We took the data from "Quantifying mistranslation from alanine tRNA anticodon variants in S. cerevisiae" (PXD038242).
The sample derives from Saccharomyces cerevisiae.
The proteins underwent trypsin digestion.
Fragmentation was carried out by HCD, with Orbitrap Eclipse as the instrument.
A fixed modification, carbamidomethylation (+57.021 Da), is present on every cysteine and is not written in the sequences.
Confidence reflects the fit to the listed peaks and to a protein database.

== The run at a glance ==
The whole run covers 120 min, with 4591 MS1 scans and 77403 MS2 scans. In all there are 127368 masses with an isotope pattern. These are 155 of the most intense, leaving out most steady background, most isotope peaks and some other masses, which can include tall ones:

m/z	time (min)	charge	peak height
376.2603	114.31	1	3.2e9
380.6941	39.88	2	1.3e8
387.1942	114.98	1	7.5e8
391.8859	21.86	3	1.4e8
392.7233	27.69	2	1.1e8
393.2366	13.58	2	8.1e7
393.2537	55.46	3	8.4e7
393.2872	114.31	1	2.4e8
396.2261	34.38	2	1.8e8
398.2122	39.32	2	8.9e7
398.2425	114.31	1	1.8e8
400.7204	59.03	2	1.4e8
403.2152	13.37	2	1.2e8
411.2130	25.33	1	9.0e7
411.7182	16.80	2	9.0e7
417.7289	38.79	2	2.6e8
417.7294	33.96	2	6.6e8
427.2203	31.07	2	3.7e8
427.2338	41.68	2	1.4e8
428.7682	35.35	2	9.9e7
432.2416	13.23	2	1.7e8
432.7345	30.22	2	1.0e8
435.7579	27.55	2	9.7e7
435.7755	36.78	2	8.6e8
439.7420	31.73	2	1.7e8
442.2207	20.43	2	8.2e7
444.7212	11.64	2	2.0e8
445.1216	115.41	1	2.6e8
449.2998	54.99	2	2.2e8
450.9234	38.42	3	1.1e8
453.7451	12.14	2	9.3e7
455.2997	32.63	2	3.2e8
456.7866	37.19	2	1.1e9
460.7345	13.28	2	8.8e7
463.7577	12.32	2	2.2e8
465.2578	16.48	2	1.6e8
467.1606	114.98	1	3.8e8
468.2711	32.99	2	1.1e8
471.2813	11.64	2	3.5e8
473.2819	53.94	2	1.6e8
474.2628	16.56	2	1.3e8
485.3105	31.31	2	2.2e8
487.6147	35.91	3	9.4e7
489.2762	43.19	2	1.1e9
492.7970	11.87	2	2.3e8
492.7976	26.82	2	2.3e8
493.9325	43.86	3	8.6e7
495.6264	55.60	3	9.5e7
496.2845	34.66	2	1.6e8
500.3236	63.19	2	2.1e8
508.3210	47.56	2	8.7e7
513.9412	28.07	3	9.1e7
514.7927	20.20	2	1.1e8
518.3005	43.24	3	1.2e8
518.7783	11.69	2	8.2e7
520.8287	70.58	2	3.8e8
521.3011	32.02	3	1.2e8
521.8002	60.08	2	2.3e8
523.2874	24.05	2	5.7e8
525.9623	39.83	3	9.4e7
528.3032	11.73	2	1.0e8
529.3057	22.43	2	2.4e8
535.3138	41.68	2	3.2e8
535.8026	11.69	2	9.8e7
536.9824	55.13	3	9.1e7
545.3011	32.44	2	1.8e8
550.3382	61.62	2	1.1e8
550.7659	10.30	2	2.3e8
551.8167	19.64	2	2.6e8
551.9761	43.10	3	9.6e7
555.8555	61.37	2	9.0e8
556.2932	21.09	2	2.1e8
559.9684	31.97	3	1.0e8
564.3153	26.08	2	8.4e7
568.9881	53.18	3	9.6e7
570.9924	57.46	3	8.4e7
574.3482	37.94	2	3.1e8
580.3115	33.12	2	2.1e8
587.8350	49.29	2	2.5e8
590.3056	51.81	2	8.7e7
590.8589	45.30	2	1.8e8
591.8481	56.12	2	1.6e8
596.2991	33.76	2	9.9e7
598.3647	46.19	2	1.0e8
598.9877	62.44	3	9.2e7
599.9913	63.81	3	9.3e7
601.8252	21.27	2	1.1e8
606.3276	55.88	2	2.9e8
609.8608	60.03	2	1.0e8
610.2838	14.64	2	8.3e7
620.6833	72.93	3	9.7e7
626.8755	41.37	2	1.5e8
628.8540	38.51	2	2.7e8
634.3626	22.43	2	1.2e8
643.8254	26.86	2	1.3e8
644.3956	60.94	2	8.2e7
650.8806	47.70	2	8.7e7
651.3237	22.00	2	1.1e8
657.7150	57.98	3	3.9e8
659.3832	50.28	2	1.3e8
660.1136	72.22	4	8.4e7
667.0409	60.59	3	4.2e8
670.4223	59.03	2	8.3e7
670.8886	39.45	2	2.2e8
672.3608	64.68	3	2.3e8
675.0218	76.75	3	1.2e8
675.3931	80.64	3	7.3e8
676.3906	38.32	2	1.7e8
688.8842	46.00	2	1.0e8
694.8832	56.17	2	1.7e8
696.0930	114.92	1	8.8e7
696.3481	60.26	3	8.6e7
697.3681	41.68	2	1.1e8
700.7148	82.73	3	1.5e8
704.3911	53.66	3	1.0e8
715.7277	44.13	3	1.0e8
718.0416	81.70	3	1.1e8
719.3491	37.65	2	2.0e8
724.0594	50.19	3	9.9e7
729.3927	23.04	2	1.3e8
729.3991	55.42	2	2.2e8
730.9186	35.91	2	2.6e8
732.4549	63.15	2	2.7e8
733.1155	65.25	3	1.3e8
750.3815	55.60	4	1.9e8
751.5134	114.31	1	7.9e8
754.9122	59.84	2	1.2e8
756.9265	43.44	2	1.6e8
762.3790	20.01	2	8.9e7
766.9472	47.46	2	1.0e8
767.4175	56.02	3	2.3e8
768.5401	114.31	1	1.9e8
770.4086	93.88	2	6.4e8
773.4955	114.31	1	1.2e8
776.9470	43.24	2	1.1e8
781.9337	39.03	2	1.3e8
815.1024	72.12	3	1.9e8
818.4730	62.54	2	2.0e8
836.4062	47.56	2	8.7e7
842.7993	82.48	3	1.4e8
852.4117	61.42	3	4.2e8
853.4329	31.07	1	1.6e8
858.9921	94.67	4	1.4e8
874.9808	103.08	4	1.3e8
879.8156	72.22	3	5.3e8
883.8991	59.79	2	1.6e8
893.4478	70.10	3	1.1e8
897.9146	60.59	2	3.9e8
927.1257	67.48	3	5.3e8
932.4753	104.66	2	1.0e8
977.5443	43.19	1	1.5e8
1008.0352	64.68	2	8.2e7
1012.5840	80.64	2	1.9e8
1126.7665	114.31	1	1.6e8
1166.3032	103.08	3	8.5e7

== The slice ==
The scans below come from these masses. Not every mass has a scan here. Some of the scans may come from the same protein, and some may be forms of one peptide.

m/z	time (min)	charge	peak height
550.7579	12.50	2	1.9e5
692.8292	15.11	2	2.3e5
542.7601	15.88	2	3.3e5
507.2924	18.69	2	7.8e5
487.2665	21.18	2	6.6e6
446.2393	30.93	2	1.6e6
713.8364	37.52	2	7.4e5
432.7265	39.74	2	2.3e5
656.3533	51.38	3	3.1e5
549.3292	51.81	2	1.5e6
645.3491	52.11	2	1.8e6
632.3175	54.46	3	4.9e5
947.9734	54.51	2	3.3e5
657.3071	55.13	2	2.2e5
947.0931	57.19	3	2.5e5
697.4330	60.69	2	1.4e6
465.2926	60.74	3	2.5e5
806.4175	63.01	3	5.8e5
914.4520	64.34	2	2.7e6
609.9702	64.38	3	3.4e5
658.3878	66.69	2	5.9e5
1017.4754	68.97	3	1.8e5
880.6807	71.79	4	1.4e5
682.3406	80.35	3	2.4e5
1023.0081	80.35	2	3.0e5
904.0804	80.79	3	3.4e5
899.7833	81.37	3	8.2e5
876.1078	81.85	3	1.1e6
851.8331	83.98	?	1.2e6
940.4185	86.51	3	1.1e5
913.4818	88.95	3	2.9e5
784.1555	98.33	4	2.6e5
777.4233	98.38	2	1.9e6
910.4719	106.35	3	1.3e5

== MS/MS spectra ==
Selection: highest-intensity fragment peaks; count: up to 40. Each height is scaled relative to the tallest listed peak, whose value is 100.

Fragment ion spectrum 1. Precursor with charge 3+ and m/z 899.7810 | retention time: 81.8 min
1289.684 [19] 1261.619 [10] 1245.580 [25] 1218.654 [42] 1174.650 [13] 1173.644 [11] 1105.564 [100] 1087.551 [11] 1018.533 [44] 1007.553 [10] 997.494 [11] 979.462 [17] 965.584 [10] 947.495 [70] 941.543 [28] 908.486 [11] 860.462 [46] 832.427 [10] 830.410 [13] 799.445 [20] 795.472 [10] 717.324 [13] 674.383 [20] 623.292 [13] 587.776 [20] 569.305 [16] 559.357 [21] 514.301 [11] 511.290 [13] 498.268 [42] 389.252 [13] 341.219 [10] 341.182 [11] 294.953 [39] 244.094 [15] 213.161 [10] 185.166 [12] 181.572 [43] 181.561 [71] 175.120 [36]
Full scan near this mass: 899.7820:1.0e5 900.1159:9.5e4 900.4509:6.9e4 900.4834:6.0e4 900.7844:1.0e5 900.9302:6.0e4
Fragment assignments:
ion	m/z
y1	175.120
a2	185.166
b2	213.161
internal QD	244.094
b3	341.219
y3	389.252
y4	559.357
y5	674.383
b6	717.324
b7	830.410
y6	860.462
y7	947.495
y8	1018.533
y9-H2O	1087.551
y9	1105.564
y10	1218.654
b12	1245.580
y11	1289.684
Shortlist:
* IVQDCTLTADGAYALSASWDK(+42.01)TLR	very strong
Protein: Small ribosomal subunit protein RACK1 (ASC1, P38011)

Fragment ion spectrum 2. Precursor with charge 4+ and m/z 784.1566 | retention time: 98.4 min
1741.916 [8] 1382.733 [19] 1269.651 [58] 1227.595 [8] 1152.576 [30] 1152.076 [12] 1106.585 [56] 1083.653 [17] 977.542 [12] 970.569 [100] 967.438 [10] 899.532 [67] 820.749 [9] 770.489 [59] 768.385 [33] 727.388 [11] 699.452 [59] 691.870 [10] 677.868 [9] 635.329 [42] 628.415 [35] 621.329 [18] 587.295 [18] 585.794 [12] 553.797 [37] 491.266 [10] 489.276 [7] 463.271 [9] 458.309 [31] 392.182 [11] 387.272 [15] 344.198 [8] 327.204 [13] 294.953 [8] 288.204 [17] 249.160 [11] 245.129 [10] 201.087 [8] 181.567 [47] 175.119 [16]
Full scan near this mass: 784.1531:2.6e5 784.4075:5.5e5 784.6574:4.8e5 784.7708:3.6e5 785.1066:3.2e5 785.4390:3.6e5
Fragment assignments:
ion	m/z
y1	175.119
b3	392.182
y4	587.295
y18+++	768.385
y7	967.438
y18++	1152.076
y18++ isotope	1152.576
y9	1227.595
Shortlist:
* LDYIK(+42.01)GVPQK(+42.01)LHAMEVFLNEHPEWR	weak
Protein: Alpha,alpha-trehalose-phosphate synthase [UDP-forming] 56 kDa subunit (TPS1, Q00764), if the peptide is right

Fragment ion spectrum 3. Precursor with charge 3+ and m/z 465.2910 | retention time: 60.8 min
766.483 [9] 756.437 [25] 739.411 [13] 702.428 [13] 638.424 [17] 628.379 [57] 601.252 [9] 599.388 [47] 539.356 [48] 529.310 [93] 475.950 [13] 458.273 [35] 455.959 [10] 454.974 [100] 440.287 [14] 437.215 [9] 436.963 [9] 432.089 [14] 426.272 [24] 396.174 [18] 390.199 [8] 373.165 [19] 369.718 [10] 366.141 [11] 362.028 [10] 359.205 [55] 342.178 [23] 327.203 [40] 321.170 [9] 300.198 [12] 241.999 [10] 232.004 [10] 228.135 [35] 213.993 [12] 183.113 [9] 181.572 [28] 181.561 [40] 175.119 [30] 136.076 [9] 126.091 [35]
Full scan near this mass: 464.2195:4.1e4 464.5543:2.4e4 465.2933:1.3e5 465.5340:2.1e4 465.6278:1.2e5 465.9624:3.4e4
Fragment assignments:
ion	m/z
imm K(ac)-NH3	126.091
y1	175.119
b2	228.135
b3	327.203
y3-NH3	342.178
y3	359.205
y7-H2O++	369.718
b4	426.272
internal VLVQ	440.287
y4	458.273
y5	529.310
b5	539.356
y6	628.379
b6	638.424
y7-NH3	739.411
y7	756.437
b7	766.483
Shortlist:
* GK(+42.01)VVLVQVAVPSR	strong
* (+42.01)-GKVVLVQVAVPSR	very weak
Protein: Alpha,alpha-trehalose-phosphate synthase [UDP-forming] 56 kDa subunit (TPS1, Q00764)

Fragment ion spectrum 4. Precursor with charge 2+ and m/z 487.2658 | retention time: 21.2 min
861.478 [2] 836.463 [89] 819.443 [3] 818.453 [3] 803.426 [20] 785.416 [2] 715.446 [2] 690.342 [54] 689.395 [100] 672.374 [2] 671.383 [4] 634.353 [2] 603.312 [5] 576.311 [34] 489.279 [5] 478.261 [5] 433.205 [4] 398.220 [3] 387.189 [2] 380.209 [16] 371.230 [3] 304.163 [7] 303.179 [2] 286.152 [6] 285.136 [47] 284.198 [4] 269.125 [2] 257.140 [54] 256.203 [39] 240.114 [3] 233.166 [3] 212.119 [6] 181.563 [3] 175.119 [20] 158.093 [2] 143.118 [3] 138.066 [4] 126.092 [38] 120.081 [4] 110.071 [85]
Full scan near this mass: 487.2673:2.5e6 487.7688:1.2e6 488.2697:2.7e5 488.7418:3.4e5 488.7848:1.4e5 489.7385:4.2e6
Fragment assignments:
ion	m/z
imm H	110.071
imm F	120.081
y1-NH3	158.093
y1	175.119
a2	257.140
b2	285.136
y2-NH3	286.152
y2	303.179
b3-H2O	380.209
b3	398.220
p-H2O++	478.261
y4	489.279
y5	576.311
y6-H2O	671.383
y6-NH3	672.374
y6	689.395
y7-H2O	818.453
y7-NH3	819.443
y7	836.463
Shortlist:
* HFLSSVQR	very strong
Protein: Alpha,alpha-trehalose-phosphate synthase [UDP-forming] 56 kDa subunit (TPS1, Q00764)

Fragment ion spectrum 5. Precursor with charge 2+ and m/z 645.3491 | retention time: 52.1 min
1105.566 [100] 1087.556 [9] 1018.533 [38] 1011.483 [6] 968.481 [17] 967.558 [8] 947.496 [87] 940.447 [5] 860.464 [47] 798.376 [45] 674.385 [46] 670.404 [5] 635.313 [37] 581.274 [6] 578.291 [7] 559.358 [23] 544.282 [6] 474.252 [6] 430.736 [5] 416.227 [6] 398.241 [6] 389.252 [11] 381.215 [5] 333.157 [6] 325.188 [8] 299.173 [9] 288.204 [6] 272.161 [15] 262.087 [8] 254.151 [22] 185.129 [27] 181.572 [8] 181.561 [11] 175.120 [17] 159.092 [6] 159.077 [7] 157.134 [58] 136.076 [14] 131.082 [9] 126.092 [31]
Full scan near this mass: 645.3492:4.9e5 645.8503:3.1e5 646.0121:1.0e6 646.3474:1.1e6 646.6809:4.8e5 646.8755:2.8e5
Relative to scan 1, the neutral mass is about 1407.64 Da lighter. The peaks in common include that scan's y1, y3, y4, y5, y6, y7, y8 and y9.
Fragment assignments:
ion	m/z
imm K(ac)-NH3	126.092
internal SA-CO	131.082
a2	157.134
internal SA	159.077
imm W	159.092
y1	175.120
b2	185.129
b3-H2O	254.151
b3	272.161
y2	288.204
b4-H2O	325.188
y3	389.252
y6++	430.736
y7++	474.252
y9-H2O++	544.282
y4	559.358
y5	674.385
y6	860.464
y7	947.496
y8	1018.533
y9-H2O	1087.556
y9	1105.566
Shortlist:
* ALSASWDK(+42.01)TLR	very strong
Protein: Small ribosomal subunit protein RACK1 (ASC1, P38011)

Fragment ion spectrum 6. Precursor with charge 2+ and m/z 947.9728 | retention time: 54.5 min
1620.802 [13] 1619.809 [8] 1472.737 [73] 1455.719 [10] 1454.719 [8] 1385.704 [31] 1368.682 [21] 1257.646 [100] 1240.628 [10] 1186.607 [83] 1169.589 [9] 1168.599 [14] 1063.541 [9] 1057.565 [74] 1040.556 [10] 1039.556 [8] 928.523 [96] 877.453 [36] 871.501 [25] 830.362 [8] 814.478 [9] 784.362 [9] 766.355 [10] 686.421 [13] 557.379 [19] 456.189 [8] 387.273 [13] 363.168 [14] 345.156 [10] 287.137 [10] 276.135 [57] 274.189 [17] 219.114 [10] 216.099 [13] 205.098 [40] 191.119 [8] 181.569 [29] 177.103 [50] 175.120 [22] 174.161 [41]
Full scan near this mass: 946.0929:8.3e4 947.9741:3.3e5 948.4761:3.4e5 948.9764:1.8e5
Fragment assignments:
ion	m/z
y1	175.120
a2	177.103
internal FA-CO	191.119
b2	205.098
internal SQ	216.099
internal FA	219.114
y2	274.189
b3	276.135
internal SQA	287.137
internal FSQ-H2O	345.156
internal FSQ	363.168
y3	387.273
y4	557.379
y5	686.421
y6	814.478
y7	871.501
y8	928.523
y9-H2O	1039.556
y9-H2O isotope	1040.556
y9	1057.565
y10-H2O	1168.599
y10-NH3	1169.589
y10	1186.607
y11-NH3	1240.628
y11	1257.646
y12-NH3	1368.682
y12	1385.704
y13-H2O	1454.719
y13-NH3	1455.719
y13	1472.737
y14	1619.809
y14 isotope	1620.802
Shortlist:
* GFAFSQAEEGGQEK(+42.01)IVR	very strong
Protein: Phospholipid-transporting ATPase DRS2 (DRS2, P39524)

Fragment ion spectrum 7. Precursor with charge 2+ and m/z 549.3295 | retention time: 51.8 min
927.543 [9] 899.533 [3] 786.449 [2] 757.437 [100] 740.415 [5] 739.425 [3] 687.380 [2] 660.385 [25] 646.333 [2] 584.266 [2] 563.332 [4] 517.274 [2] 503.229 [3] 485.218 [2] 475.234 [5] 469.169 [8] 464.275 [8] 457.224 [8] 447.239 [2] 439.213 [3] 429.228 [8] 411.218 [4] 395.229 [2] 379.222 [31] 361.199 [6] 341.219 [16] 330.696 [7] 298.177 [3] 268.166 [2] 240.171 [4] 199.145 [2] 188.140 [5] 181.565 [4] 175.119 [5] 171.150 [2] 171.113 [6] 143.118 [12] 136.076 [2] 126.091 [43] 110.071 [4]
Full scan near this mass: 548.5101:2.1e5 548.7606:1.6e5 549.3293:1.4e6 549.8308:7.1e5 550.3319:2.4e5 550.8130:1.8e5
Fragment assignments:
ion	m/z
imm K(ac)-NH3	126.091
a2	143.118
b2	171.113
y1	175.119
b5++	268.166
y6++	330.696
b3	341.219
y7++	379.222
y8++	464.275
y5	563.332
y6	660.385
y7-NH3	740.415
y7	757.437
y8	927.543
Shortlist:
* AVK(+42.01)PPGLFAR	very strong
Protein: Phospholipid-transporting ATPase DRS2 (DRS2, P39524)

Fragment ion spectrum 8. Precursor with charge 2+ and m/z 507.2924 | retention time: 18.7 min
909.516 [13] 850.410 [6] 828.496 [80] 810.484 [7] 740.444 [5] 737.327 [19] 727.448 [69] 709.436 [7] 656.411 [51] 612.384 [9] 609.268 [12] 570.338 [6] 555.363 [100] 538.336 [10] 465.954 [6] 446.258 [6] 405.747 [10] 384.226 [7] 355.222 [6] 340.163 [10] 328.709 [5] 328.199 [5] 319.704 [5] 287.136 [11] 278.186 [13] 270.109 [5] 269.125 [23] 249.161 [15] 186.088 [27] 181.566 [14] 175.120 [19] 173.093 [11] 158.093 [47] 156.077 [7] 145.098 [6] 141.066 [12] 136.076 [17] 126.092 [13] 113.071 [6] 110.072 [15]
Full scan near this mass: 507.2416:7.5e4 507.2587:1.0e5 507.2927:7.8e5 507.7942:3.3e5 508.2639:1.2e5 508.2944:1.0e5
Fragment assignments:
ion	m/z
imm K(ac)-NH3	126.092
internal AT-CO	145.098
a2	158.093
internal AT	173.093
y1	175.120
b2	186.088
b3-H2O	269.125
b3-NH3	270.109
y4++	278.186
b3	287.136
y5-H2O++	319.704
y2-NH3	328.199
y5++	328.709
b4-H2O	340.163
y6-H2O++	355.222
y7-H2O++	405.747
y4-NH3	538.336
y4	555.363
y5	656.411
y6-H2O	709.436
y6	727.448
y7-H2O	810.484
y7	828.496
Shortlist:
* NATATPIK(+42.01)R	very strong
Protein: Phospholipid-transporting ATPase DRS2 (DRS2, P39524)

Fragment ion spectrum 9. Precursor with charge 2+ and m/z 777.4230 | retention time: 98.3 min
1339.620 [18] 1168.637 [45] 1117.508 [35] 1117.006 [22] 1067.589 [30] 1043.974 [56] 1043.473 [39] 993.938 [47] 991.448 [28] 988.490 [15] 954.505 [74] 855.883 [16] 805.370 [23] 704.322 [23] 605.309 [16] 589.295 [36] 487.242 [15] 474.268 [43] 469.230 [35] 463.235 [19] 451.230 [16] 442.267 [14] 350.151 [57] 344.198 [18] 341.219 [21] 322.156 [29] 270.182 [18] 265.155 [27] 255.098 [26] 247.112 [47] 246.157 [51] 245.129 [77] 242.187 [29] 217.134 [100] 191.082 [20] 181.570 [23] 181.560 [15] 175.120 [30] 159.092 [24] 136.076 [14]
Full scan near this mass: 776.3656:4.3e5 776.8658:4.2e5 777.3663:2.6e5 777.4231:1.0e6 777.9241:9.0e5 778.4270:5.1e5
Fragment assignments:
ion	m/z
imm Y	136.076
imm W	159.092
y2	265.155
a2	322.156
b2	350.151
b3	463.235
b5	605.309
b10-H2O	988.490
Shortlist:
* YWLAAATATGIK(+42.01)VF	moderate
Protein: Small ribosomal subunit protein RACK1 (ASC1, P38011), if the peptide is right

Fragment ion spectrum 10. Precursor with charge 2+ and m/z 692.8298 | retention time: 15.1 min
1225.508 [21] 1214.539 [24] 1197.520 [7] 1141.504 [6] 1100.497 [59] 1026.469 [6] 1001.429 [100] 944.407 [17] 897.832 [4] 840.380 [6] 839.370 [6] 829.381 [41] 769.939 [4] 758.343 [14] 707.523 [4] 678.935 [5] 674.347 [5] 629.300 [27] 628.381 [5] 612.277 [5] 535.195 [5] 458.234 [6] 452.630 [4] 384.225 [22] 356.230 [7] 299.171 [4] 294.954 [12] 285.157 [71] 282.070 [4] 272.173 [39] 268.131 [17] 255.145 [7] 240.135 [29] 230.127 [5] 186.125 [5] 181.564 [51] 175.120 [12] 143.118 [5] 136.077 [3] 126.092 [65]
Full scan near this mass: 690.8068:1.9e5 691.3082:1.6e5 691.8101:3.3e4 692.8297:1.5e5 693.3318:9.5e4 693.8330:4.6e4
Fragment assignments:
ion	m/z
imm K(ac)-NH3	126.092
a1	143.118
y1	175.120
y2-NH3	255.145
b2-NH3	268.131
y2	272.173
b2	285.157
a3	356.230
b3	384.225
y4	458.234
y6-NH3	612.277
y6	629.300
y7	758.343
y8	829.381
y9	944.407
y10	1001.429
y11	1100.497
y12-NH3	1197.520
y12	1214.539
Shortlist:
* K(+42.01)NVGDAEGNGEPR	very strong
Protein: Phospholipid-transporting ATPase DRS2 (DRS2, P39524)

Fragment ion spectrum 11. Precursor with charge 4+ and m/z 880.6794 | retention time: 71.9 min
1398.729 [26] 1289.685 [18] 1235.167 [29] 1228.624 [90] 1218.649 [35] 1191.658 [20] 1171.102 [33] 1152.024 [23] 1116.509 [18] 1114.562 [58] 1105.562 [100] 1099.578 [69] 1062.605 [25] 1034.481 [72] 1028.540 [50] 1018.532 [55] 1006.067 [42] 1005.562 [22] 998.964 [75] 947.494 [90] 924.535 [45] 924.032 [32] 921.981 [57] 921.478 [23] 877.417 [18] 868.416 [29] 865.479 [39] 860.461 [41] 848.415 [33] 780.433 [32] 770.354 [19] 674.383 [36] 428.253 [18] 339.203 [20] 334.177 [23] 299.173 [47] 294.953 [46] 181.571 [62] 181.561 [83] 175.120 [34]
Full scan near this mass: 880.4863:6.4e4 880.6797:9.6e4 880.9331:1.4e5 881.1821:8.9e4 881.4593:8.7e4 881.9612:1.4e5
Fragment assignments:
ion	m/z
y1	175.120
y5	674.383
b13++	770.354
y15++	848.415
y6	860.461
b15-H2O++	868.416
b15++	877.417
y7	947.494
b18++	998.964
y8	1018.532
b19++	1034.481
y9	1105.562
y10	1218.649
y11	1289.685
Shortlist:
* SFK(+42.01)GHSHIVQDCTLTADGAYALSASWDK(+42.01)TLR	very weak
Protein: Small ribosomal subunit protein RACK1 (ASC1, P38011), if the peptide is right

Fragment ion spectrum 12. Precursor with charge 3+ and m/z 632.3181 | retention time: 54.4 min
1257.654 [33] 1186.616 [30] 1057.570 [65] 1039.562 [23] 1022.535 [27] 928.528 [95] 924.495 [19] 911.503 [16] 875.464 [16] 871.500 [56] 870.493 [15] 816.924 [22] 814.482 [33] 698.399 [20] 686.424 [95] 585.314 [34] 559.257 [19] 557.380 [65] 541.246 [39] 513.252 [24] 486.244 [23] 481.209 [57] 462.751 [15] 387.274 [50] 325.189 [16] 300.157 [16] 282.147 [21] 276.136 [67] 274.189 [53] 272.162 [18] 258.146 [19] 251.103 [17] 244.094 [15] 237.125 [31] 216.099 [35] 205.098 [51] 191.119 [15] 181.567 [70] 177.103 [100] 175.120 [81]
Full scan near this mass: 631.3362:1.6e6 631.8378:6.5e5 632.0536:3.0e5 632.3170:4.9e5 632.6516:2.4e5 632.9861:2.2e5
The same neutral mass as scan 6, at another charge and at about the same time. The peaks in common include that scan's y4, y5, y6, y7, y8, y9, y10 and y11.
Fragment assignments:
ion	m/z
y1	175.120
a2	177.103
b2	205.098
internal SQ	216.099
internal EGG	244.094
internal EK(+42.01)-CO	272.162
y2	274.189
b3	276.136
internal EK(+42.01)-H2O	282.147
internal EK(+42.01)	300.157
y3	387.274
y4	557.380
y5	686.424
y6	814.482
y7	871.500
y8-NH3	911.503
y8	928.528
y9-H2O	1039.562
y9	1057.570
y10	1186.616
y11	1257.654
Shortlist:
* GFAFSQAEEGGQEK(+42.01)IVR	very strong
Protein: Phospholipid-transporting ATPase DRS2 (DRS2, P39524)

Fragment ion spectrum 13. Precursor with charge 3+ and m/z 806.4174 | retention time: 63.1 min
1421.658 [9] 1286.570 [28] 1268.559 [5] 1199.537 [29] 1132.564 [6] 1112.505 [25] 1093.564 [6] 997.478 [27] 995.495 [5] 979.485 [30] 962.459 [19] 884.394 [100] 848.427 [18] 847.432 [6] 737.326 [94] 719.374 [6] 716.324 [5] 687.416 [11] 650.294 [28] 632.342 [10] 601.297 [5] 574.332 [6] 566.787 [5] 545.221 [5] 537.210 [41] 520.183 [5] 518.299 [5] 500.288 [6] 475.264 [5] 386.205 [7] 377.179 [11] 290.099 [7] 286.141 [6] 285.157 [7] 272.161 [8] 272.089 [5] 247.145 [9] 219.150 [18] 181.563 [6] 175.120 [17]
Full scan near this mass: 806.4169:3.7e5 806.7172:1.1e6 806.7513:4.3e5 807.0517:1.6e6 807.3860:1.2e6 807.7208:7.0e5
Fragment assignments:
ion	m/z
y1	175.120
y4	475.264
b5	545.221
y5	574.332
y6	687.416
Shortlist:
* (+42.01)-TTDNAK(+42.01)AQLTSSSGGNIIVVSNR	weak
Protein: Alpha,alpha-trehalose-phosphate synthase [UDP-forming] 56 kDa subunit (TPS1, Q00764), if the peptide is right

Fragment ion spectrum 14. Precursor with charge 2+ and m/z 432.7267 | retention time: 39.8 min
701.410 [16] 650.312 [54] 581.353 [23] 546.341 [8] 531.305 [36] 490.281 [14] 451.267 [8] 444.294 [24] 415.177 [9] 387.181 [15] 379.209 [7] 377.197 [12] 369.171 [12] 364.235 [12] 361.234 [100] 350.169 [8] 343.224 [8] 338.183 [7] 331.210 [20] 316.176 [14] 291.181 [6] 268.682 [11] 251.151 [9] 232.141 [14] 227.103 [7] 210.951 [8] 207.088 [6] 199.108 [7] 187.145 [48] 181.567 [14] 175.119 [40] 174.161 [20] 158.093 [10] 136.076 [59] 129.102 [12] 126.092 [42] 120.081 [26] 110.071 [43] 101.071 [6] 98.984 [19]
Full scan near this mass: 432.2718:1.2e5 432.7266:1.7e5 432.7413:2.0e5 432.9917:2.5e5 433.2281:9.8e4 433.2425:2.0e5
Fragment assignments:
ion	m/z
y1-NH3	158.093
y1	175.119
a2	187.145
y3	377.197
y4	490.281
y5	650.312
Shortlist:
* TLCLAMR	very strong
Protein: Phospholipid-transporting ATPase DRS2 (DRS2, P39524)
Apparently also in the isolation window: LLHSLPEETQHIVGR (4+), giving y2 232.141, y3 331.210, b3 364.235, y4 444.294, b4 451.267, y5 581.353

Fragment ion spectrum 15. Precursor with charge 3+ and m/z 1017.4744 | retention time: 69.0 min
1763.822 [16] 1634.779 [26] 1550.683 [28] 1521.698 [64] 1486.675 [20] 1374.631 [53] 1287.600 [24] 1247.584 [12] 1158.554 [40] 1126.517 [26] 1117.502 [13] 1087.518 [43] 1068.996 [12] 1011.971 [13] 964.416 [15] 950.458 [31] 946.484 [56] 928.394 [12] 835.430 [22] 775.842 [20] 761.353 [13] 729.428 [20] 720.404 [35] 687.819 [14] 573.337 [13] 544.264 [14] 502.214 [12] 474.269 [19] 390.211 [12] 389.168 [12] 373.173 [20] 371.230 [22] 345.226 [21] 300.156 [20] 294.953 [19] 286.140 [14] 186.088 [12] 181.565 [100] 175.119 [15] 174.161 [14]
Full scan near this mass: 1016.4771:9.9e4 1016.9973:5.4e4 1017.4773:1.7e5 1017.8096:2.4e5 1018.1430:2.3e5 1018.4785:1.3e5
Fragment assignments:
ion	m/z
y1	175.119
b2	186.088
internal DK(+42.01)	286.140
internal K(+42.01)E	300.156
y2	345.226
internal SDK(+42.01)	373.173
internal STAE	389.168
y3	474.269
internal SDK(+42.01)E	502.214
y8++	544.264
y4	573.337
y11++	687.819
y5	720.404
y12++	761.353
y6	835.430
y7	950.458
y17++	1011.971
y18++	1068.996
y8	1087.518
y19-NH3++	1117.502
y9	1158.554
y11	1374.631
y12	1521.698
y13	1634.779
b16	1763.822
Shortlist:
* ANSDK(+42.01)ELNNSTAEIFSEAHDDFVEK(+42.01)R	strong
Protein: Phospholipid-transporting ATPase DRS2 (DRS2, P39524)

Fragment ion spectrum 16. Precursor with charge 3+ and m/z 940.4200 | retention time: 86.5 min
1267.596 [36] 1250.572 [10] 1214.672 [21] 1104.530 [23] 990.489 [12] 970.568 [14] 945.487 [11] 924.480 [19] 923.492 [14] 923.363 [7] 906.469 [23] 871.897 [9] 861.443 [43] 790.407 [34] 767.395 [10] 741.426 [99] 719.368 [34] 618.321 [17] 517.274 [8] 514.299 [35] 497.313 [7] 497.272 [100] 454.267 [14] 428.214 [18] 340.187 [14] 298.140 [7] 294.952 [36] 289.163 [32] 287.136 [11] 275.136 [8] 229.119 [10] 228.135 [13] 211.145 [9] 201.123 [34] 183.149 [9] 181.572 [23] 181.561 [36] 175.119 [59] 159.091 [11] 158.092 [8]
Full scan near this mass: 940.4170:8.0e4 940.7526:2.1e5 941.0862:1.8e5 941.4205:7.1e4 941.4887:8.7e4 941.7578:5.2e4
Fragment assignments:
ion	m/z
y1-NH3	158.092
imm W	159.091
y1	175.119
a2	201.123
b2	229.119
y2	289.163
b3-H2O	298.140
y4	517.274
y5	618.321
y6	719.368
y7	790.407
y8	861.443
b8	923.363
y9	990.489
y10	1104.530
y11-NH3	1250.572
y11	1267.596
Shortlist:
* DISEGEYEEWNSIYNEAATTLDNR	very strong
Protein: Phospholipid-transporting ATPase DRS2 (DRS2, P39524)

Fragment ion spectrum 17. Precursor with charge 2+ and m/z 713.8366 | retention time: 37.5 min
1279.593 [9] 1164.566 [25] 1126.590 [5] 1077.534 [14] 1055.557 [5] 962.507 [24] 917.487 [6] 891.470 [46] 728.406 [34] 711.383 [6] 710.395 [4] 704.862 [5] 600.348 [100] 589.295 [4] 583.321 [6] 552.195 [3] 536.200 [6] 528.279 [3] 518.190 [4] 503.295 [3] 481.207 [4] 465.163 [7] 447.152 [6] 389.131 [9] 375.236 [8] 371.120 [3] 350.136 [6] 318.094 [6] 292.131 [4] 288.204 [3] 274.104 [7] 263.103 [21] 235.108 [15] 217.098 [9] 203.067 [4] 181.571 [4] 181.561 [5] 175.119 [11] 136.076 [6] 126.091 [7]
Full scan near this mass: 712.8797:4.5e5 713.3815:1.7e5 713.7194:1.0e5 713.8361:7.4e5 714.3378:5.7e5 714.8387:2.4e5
Fragment assignments:
ion	m/z
imm Y	136.076
y1	175.119
internal DS	203.067
a2	235.108
b2	263.103
internal SDA	274.104
y2	288.204
internal YQ	292.131
internal DSD	318.094
b3	350.136
y3	375.236
internal DSDA	389.131
b4-H2O	447.152
b4	465.163
y4	503.295
b5-H2O	518.190
b5	536.200
y5-NH3	583.321
y5	600.348
y6-H2O	710.395
y6-NH3	711.383
y6	728.406
y7	891.470
y8	962.507
y9	1077.534
y10	1164.566
y11	1279.593
Shortlist:
* FDSDAYQPQSLR	very strong
Protein: Phospholipid-transporting ATPase DRS2 (DRS2, P39524)

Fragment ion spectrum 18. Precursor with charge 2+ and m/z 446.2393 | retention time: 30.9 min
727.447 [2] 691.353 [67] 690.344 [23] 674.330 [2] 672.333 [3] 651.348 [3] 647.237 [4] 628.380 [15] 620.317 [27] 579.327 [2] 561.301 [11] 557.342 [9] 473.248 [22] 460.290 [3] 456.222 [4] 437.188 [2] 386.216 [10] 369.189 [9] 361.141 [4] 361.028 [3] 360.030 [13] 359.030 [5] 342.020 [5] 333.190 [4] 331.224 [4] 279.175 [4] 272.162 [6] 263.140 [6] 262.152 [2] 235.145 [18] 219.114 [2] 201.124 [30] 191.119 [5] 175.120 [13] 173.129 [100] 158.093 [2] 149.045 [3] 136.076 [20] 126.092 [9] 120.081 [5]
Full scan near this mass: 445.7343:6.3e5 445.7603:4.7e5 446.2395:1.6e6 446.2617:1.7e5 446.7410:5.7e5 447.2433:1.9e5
Fragment assignments:
ion	m/z
imm F	120.081
y1-NH3	158.093
a2	173.129
y1	175.120
internal AF-CO	191.119
b2	201.124
internal AF	219.114
b3	272.162
y3-NH3	369.189
y3	386.216
y4-NH3	456.222
y4	473.248
y5	620.317
y6-NH3	674.330
y6	691.353
Shortlist:
* SLAFSPNR	very strong
Protein: Small ribosomal subunit protein RACK1 (ASC1, P38011)

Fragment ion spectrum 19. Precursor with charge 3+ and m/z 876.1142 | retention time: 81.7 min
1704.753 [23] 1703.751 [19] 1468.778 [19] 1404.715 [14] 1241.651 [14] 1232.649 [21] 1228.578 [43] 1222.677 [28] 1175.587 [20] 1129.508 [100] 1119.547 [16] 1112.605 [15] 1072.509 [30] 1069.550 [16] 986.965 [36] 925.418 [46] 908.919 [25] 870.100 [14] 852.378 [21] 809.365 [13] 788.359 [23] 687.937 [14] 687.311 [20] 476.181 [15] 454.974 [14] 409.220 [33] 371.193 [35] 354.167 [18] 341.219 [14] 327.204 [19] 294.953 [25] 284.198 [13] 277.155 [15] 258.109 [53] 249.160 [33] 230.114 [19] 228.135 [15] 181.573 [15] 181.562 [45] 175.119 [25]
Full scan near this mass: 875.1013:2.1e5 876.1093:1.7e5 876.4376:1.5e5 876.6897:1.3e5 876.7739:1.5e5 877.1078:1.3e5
Fragment assignments:
ion	m/z
y1	175.119
internal K(+42.01)G	228.135
a2	230.114
b2	258.109
internal LK(+42.01)	284.198
internal K(+42.01)GV	327.204
internal LK(+42.01)G	341.219
b3-NH3	354.167
b3	371.193
y3	409.220
internal LSCD	476.181
y5	687.311
y6	788.359
y14++	852.378
p-H2O+++	870.100
y15++	908.919
y7	925.418
y17++	986.965
y19-H2O++	1119.547
y9	1129.508
y10	1228.578
y14	1703.751
y14 isotope	1704.753
Shortlist:
* QEILK(+42.01)GVLSCDLVGFHTYDYAR	strong
Protein: Alpha,alpha-trehalose-phosphate synthase [UDP-forming] 56 kDa subunit (TPS1, Q00764)

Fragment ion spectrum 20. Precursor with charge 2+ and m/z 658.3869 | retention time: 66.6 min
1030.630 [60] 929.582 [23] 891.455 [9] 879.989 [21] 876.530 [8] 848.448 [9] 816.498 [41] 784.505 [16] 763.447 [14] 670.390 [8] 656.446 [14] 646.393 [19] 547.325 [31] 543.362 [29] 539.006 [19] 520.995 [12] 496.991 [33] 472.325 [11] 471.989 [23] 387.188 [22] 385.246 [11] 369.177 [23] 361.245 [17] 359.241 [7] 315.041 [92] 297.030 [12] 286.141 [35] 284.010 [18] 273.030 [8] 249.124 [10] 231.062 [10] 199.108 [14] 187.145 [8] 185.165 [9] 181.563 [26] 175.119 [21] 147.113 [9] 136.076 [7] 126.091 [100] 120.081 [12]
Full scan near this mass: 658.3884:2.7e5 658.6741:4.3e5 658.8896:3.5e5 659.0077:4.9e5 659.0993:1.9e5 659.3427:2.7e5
Fragment assignments:
ion	m/z
imm K(ac)-NH3	126.091
y1	147.113
b2	286.141
y3	361.245
b3-H2O	369.177
internal K(+42.01)TI	385.246
b3	387.188
y4	547.325
y5	646.393
y6	816.498
y7	929.582
y8	1030.630
Shortlist:
* DK(+42.01)TIK(+42.01)VWTIK	strong
Protein: Small ribosomal subunit protein RACK1 (ASC1, P38011)

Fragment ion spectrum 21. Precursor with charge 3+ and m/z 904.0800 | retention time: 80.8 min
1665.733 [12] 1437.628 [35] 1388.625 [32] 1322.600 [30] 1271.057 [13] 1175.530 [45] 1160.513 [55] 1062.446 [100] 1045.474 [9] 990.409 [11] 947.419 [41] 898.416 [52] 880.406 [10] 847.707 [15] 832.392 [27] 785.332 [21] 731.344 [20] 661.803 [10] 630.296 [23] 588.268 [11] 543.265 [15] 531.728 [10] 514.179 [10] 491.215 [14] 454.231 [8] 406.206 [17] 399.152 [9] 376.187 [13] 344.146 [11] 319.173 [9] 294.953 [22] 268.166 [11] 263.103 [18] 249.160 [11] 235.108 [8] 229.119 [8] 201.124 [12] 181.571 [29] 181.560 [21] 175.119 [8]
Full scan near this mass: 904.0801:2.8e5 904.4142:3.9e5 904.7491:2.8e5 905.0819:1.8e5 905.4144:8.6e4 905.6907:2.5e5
Fragment assignments:
ion	m/z
y1	175.119
internal DI-CO	201.124
internal DI	229.119
internal FD-CO	235.108
internal FD	263.103
b2	268.166
y3	319.173
internal DID	344.146
internal LFD	376.187
internal PGED	399.152
y4	406.206
b4	454.231
internal FDID	491.215
internal PGEDD	514.179
y10++	531.728
y5	543.265
y11++	588.268
y6	630.296
y12++	661.803
y7	731.344
b7	785.332
y8	832.392
b8-H2O	880.406
b8	898.416
y9	947.419
y10	1062.446
b10	1160.513
y11	1175.530
y12	1322.600
b12	1388.625
y13	1437.628
y15	1665.733
Shortlist:
* (+42.01)-KPGEDDTLFDIDFLDDTTSHSGSR	very strong
Protein: Phospholipid-transporting ATPase DRS2 (DRS2, P39524)

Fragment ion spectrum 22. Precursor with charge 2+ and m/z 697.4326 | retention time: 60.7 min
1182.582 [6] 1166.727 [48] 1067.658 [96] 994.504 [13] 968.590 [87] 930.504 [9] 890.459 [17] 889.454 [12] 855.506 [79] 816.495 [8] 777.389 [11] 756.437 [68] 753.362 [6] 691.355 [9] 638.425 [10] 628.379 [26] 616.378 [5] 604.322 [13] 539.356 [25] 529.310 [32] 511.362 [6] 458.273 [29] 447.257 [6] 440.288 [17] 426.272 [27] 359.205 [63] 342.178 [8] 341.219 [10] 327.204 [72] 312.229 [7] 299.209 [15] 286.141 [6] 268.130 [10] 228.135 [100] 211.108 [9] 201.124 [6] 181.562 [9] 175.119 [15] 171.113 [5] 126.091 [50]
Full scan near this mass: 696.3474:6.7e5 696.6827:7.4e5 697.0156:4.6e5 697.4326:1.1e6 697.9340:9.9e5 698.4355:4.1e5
The same neutral mass as scan 3, at another charge and at about the same time. Shared peaks include scan 3's b5, b6, y1, y3, y4, y5, y6 and y7.
Fragment assignments:
ion	m/z
imm K(ac)-NH3	126.091
internal VA	171.113
y1	175.119
b2-NH3	211.108
b2	228.135
a3	299.209
internal VVL	312.229
b3	327.204
internal LVQ	341.219
y3-NH3	342.178
y3	359.205
b4	426.272
internal VLVQ	440.288
y4	458.273
a5	511.362
y5	529.310
b5	539.356
y6	628.379
b6	638.425
y7	756.437
y8	855.506
y9	968.590
y10	1067.658
y11	1166.727
Shortlist:
* GK(+42.01)VVLVQVAVPSR	strong
* (+42.01)-GKVVLVQVAVPSR	very weak
Protein: Alpha,alpha-trehalose-phosphate synthase [UDP-forming] 56 kDa subunit (TPS1, Q00764)

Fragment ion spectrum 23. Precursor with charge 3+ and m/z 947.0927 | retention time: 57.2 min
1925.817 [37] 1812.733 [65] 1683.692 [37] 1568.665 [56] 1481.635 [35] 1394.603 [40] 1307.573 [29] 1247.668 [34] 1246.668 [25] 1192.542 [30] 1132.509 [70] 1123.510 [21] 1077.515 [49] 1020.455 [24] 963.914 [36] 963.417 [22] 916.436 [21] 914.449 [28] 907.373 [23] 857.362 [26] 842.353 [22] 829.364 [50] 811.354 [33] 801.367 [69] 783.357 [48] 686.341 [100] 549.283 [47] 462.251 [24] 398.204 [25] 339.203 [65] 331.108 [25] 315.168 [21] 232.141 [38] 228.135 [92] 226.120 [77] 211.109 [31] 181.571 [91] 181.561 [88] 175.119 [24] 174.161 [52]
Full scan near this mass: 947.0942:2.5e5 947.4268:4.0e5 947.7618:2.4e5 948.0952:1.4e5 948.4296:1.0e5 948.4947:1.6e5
Fragment assignments:
ion	m/z
y1	175.119
b2-NH3	211.109
internal PQ	226.120
b2	228.135
y2	232.141
b3	315.168
internal PQL	339.203
b4-H2O	398.204
y4	462.251
y5	549.283
y6	686.341
b7-H2O	783.357
b7	801.367
y15++	842.353
b8	914.449
y17++	963.417
y17++ isotope	963.914
y9	1077.515
y20-H2O++	1123.510
y20++	1132.509
y10	1192.542
y11	1307.573
y12	1394.603
y13	1481.635
y14	1568.665
y15	1683.692
y16	1812.733
b17	1925.817
Shortlist:
* VQSTCPQLLEDSSSDDYLDHSMVGR	very strong
Protein: AP-3 complex subunit mu (APM3, P38153)

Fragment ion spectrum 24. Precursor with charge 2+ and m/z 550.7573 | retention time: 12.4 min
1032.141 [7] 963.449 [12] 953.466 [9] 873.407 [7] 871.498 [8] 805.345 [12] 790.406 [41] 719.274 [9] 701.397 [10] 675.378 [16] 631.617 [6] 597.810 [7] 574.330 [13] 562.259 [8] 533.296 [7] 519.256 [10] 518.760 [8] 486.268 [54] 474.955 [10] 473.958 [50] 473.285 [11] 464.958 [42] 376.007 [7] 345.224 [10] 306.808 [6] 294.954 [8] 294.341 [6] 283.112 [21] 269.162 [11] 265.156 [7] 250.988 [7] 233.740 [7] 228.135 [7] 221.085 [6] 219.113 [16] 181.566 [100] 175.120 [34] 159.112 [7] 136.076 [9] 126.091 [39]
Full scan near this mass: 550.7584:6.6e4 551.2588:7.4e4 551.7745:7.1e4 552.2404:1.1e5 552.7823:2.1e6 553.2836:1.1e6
Fragment assignments:
ion	m/z
imm K(ac)-NH3	126.091
imm Y	136.076
y1	175.120
a2	283.112
y2	345.224
y3	473.285
p-CH4SO++	518.760
y4	574.330
y5	675.378
y6	790.406
y7	953.466
Shortlist:
* M(+15.99)YDTTQK(+42.01)R	very strong
Protein: Phospholipid-transporting ATPase DRS2 (DRS2, P39524)

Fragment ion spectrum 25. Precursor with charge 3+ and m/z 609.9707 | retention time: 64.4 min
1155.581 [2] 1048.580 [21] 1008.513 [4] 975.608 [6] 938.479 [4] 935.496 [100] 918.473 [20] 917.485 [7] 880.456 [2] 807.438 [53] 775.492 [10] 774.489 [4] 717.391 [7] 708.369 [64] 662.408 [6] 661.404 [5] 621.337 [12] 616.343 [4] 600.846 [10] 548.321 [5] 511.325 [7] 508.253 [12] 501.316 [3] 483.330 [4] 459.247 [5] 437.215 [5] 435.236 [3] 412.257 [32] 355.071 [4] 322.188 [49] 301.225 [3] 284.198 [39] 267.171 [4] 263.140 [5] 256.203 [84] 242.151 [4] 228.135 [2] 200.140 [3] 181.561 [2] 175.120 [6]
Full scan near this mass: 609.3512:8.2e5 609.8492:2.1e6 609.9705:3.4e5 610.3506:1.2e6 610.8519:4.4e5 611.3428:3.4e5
Fragment assignments:
ion	m/z
y1	175.120
y4	501.316
y5	616.343
y6	717.391
y7	880.456
y9	1008.513
y10	1155.581
Shortlist:
* SADGQTLFAGYTDNVIR	strong
Protein: Small ribosomal subunit protein RACK1 (ASC1, P38011)

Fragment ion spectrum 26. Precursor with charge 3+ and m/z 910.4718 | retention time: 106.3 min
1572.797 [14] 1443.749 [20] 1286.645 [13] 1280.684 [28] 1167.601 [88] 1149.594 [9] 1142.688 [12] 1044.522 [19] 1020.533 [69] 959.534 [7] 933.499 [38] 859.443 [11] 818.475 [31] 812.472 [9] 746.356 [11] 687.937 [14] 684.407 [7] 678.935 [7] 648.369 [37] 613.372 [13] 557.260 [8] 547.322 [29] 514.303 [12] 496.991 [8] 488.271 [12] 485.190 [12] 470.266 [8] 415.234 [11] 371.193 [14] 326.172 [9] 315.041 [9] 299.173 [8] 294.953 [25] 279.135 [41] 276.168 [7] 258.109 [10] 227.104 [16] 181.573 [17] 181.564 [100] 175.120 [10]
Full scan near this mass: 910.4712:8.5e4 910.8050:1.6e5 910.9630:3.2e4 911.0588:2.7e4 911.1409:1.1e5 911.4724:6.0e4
Fragment assignments:
ion	m/z
y1	175.120
b3-H2O	258.109
y2	276.168
internal LGQ	299.173
b4-H2O	371.193
b5-H2O	470.266
b5	488.271
y5	547.322
y6	648.369
b7	746.356
y7	818.475
b8	859.443
y8	933.499
y9	1020.533
b10	1044.522
y10-H2O	1149.594
y10	1167.601
y11	1280.684
b12	1286.645
y12	1443.749
y13	1572.797
Shortlist:
* TSSLVEELGQIEYIFSDK(+42.01)TGTLTR	very strong
Protein: Phospholipid-transporting ATPase DRS2 (DRS2, P39524)

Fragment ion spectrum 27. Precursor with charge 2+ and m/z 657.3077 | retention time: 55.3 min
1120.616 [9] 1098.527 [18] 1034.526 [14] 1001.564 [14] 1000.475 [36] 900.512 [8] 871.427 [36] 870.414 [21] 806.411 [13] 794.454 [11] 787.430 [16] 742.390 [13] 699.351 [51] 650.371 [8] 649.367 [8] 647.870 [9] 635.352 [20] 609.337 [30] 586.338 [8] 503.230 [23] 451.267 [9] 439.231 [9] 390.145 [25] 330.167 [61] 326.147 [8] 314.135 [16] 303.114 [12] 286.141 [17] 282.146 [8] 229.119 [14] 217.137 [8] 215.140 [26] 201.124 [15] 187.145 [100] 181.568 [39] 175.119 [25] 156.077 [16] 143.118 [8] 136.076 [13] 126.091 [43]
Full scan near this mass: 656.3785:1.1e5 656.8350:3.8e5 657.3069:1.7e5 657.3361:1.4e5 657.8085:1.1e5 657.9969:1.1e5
Fragment assignments:
ion	m/z
imm Y	136.076
y1	175.119
a3	286.141
b3	314.135
y3	451.267
y5	742.390
y6	871.427
y7	1000.475
Shortlist:
* (+42.01)-GDVEEYQYLR	moderate
Protein: Alpha,alpha-trehalose-phosphate synthase [UDP-forming] 56 kDa subunit (TPS1, Q00764), if the peptide is right

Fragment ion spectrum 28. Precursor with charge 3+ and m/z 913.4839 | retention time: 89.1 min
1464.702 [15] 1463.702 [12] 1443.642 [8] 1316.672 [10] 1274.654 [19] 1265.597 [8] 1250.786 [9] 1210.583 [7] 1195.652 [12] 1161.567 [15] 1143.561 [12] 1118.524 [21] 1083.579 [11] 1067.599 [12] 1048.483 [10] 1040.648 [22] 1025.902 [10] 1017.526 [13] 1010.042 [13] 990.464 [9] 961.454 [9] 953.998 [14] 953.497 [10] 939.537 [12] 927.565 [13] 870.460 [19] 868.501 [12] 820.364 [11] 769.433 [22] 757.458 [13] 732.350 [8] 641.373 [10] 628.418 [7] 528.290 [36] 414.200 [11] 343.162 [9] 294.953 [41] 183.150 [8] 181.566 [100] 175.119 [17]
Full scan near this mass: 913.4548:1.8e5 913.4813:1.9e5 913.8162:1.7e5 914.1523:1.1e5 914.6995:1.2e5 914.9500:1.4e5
Fragment assignments:
ion	m/z
y1	175.119
y4	528.290
y5	641.373
y6	769.433
y7	868.501
y8	939.537
y17++	953.497
y17++ isotope	953.998
y18++	1010.042
y9	1067.599
y19++	1083.579
y10	1195.652
Shortlist:
* SDLSK(+42.01)FISSTAHNLQQAVQLPQQR	very strong
Protein: AP-3 complex subunit mu (APM3, P38153)

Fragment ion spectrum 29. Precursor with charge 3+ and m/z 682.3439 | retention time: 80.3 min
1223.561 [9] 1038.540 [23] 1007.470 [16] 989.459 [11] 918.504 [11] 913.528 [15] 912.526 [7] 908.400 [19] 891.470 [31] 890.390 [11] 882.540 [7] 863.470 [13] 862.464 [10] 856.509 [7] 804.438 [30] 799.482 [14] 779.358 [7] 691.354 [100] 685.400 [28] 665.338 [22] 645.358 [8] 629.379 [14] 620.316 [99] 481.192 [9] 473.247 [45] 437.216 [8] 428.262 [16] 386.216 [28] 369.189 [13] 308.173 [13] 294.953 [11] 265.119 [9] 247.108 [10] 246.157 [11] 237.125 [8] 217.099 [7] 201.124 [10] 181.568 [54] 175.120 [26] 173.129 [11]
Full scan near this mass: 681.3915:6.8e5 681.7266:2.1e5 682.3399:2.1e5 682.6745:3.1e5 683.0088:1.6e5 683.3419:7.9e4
Relative to scan 18, this peptide measures about 1153.55 Da heavier. Recurring here: that scan's y1, y3, y4, y5 and y6.
Fragment assignments:
ion	m/z
internal LS-CO	173.129
y1	175.120
internal LS	201.124
y4++	237.125
b2-H2O	247.108
b2	265.119
y3-NH3	369.189
y3	386.216
y4	473.247
y5	620.316
y6	691.354
b7	779.358
y7	804.438
b8-H2O	890.390
y8	891.470
b8	908.400
b9-H2O	989.459
b9	1007.470
y9	1038.540
b11-H2O	1223.561
Shortlist:
* YTLSAQDEVFSLAFSPNR	strong
Protein: Small ribosomal subunit protein RACK1 (ASC1, P38011)

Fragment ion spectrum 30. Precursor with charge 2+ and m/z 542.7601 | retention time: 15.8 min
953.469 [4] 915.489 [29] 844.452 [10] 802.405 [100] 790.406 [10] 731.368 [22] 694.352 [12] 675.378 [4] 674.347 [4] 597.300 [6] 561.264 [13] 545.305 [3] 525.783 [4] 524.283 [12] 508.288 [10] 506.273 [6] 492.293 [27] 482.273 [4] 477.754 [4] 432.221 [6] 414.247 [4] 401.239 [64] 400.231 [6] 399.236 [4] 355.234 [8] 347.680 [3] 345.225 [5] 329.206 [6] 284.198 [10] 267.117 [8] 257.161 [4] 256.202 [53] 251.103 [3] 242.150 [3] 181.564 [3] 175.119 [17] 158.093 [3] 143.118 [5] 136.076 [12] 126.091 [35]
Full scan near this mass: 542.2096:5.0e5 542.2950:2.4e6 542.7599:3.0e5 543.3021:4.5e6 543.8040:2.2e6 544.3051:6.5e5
Compared with scan 24, this peptide measures about 15.99 Da lighter. Shared peaks include that scan's y1, y2, y5, y6 and y7.
Fragment assignments:
ion	m/z
imm K(ac)-NH3	126.091
imm Y	136.076
imm K(ac)	143.118
y1-NH3	158.093
y1	175.119
a2	267.117
y2	345.225
y5	675.378
y6	790.406
y7	953.469
Shortlist:
* MYDTTQK(+42.01)R	strong
Protein: Phospholipid-transporting ATPase DRS2 (DRS2, P39524)

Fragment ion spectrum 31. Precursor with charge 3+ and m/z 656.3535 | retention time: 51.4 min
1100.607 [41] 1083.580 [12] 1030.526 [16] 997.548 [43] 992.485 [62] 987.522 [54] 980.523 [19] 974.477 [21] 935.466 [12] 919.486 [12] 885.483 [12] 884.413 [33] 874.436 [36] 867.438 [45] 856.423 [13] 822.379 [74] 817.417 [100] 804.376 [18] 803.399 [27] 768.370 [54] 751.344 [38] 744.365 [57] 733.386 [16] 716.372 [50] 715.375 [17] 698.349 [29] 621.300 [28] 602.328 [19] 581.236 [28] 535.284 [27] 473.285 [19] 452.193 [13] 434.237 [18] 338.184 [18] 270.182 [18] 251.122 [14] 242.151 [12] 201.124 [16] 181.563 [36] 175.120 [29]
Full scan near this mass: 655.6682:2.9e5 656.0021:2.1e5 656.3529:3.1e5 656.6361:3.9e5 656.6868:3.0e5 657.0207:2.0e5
Fragment assignments:
ion	m/z
y1	175.120
internal SL	201.124
b3	338.184
y3	473.285
y4	602.328
b6	621.300
y5	716.372
b7	768.370
b14-NH3++	803.399
y6	817.417
b8	867.438
b9	980.523
y7	987.522
y8-NH3	1083.580
y8	1100.607
Shortlist:
* HSLPEGFVLK(+42.01)TNEQK(+42.01)R	strong
Protein: Translation machinery-associated protein 46 (TMA46, Q12000)

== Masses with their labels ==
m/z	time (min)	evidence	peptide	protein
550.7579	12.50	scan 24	M(+15.99)YDTTQK(+42.01)R	DRS2
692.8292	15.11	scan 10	K(+42.01)NVGDAEGNGEPR	DRS2
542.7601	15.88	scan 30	MYDTTQK(+42.01)R	DRS2
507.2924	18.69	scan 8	NATATPIK(+42.01)R	DRS2
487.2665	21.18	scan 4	HFLSSVQR	TPS1
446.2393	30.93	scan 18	SLAFSPNR	ASC1
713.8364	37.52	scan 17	FDSDAYQPQSLR	DRS2
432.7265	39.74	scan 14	TLCLAMR	DRS2
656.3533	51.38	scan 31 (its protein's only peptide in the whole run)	HSLPEGFVLK(+42.01)TNEQK(+42.01)R	TMA46 (rests on one peptide)
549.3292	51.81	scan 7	AVK(+42.01)PPGLFAR	DRS2
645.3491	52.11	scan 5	ALSASWDK(+42.01)TLR	ASC1
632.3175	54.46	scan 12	GFAFSQAEEGGQEK(+42.01)IVR	DRS2
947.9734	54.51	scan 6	GFAFSQAEEGGQEK(+42.01)IVR	DRS2
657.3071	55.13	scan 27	(+42.01)-GDVEEYQYLR (uncertain)	TPS1, if the peptide is right
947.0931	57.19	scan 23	VQSTCPQLLEDSSSDDYLDHSMVGR	APM3
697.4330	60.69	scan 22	GK(+42.01)VVLVQVAVPSR (site uncertain)	TPS1
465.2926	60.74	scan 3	GK(+42.01)VVLVQVAVPSR (site uncertain)	TPS1
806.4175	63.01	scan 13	(+42.01)-TTDNAK(+42.01)AQLTSSSGGNIIVVSNR (uncertain)	TPS1, if the peptide is right
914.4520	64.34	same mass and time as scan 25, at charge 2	SADGQTLFAGYTDNVIR	ASC1
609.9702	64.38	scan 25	SADGQTLFAGYTDNVIR	ASC1
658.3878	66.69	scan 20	DK(+42.01)TIK(+42.01)VWTIK	ASC1
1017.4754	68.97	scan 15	ANSDK(+42.01)ELNNSTAEIFSEAHDDFVEK(+42.01)R	DRS2
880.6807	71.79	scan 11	SFK(+42.01)GHSHIVQDCTLTADGAYALSASWDK(+42.01)TLR (only a guess)	ASC1, if the peptide is right
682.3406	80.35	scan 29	YTLSAQDEVFSLAFSPNR	ASC1
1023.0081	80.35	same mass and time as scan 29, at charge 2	YTLSAQDEVFSLAFSPNR	ASC1
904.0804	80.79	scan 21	(+42.01)-KPGEDDTLFDIDFLDDTTSHSGSR	DRS2
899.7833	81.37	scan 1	IVQDCTLTADGAYALSASWDK(+42.01)TLR	ASC1
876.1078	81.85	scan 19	QEILK(+42.01)GVLSCDLVGFHTYDYAR	TPS1
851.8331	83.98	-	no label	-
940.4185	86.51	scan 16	DISEGEYEEWNSIYNEAATTLDNR	DRS2
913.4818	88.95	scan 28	SDLSK(+42.01)FISSTAHNLQQAVQLPQQR	APM3
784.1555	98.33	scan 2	LDYIK(+42.01)GVPQK(+42.01)LHAMEVFLNEHPEWR (only a guess)	TPS1, if the peptide is right
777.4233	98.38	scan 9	YWLAAATATGIK(+42.01)VF (uncertain)	ASC1, if the peptide is right
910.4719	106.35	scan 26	TSSLVEELGQIEYIFSDK(+42.01)TGTLTR	DRS2

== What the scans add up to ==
- Scans 1, 5, 18, 20, 25 and 29: 6 peptides of Small ribosomal subunit protein RACK1 (ASC1, P38011). These scans cover residues 67-90, 128-137, 232-249 and 295-311 of its 319 residues. Scans 9 and 11 may belong here too.
- Scans 3, 4, 19 and 22: 3 peptides of Alpha,alpha-trehalose-phosphate synthase [UDP-forming] 56 kDa subunit (TPS1, Q00764). These scans cover residues 201-230 and 319-331 of its 495 residues. Scans 2, 13 and 27 may belong here too.
- Scans 6, 7, 8, 10, 12, 14, 15, 16, 17, 21, 24, 26 and 30: 11 peptides of Phospholipid-transporting ATPase DRS2 (DRS2, P39524). These scans cover residues 12-35, 93-114, 171-183, 273-298, 429-437, 544-567, 756-786 and 1274-1298 of its 1355 residues.
- Scans 23 and 28: 2 peptides of AP-3 complex subunit mu (APM3, P38153). These scans cover residues 34-58 and 153-176 of its 483 residues.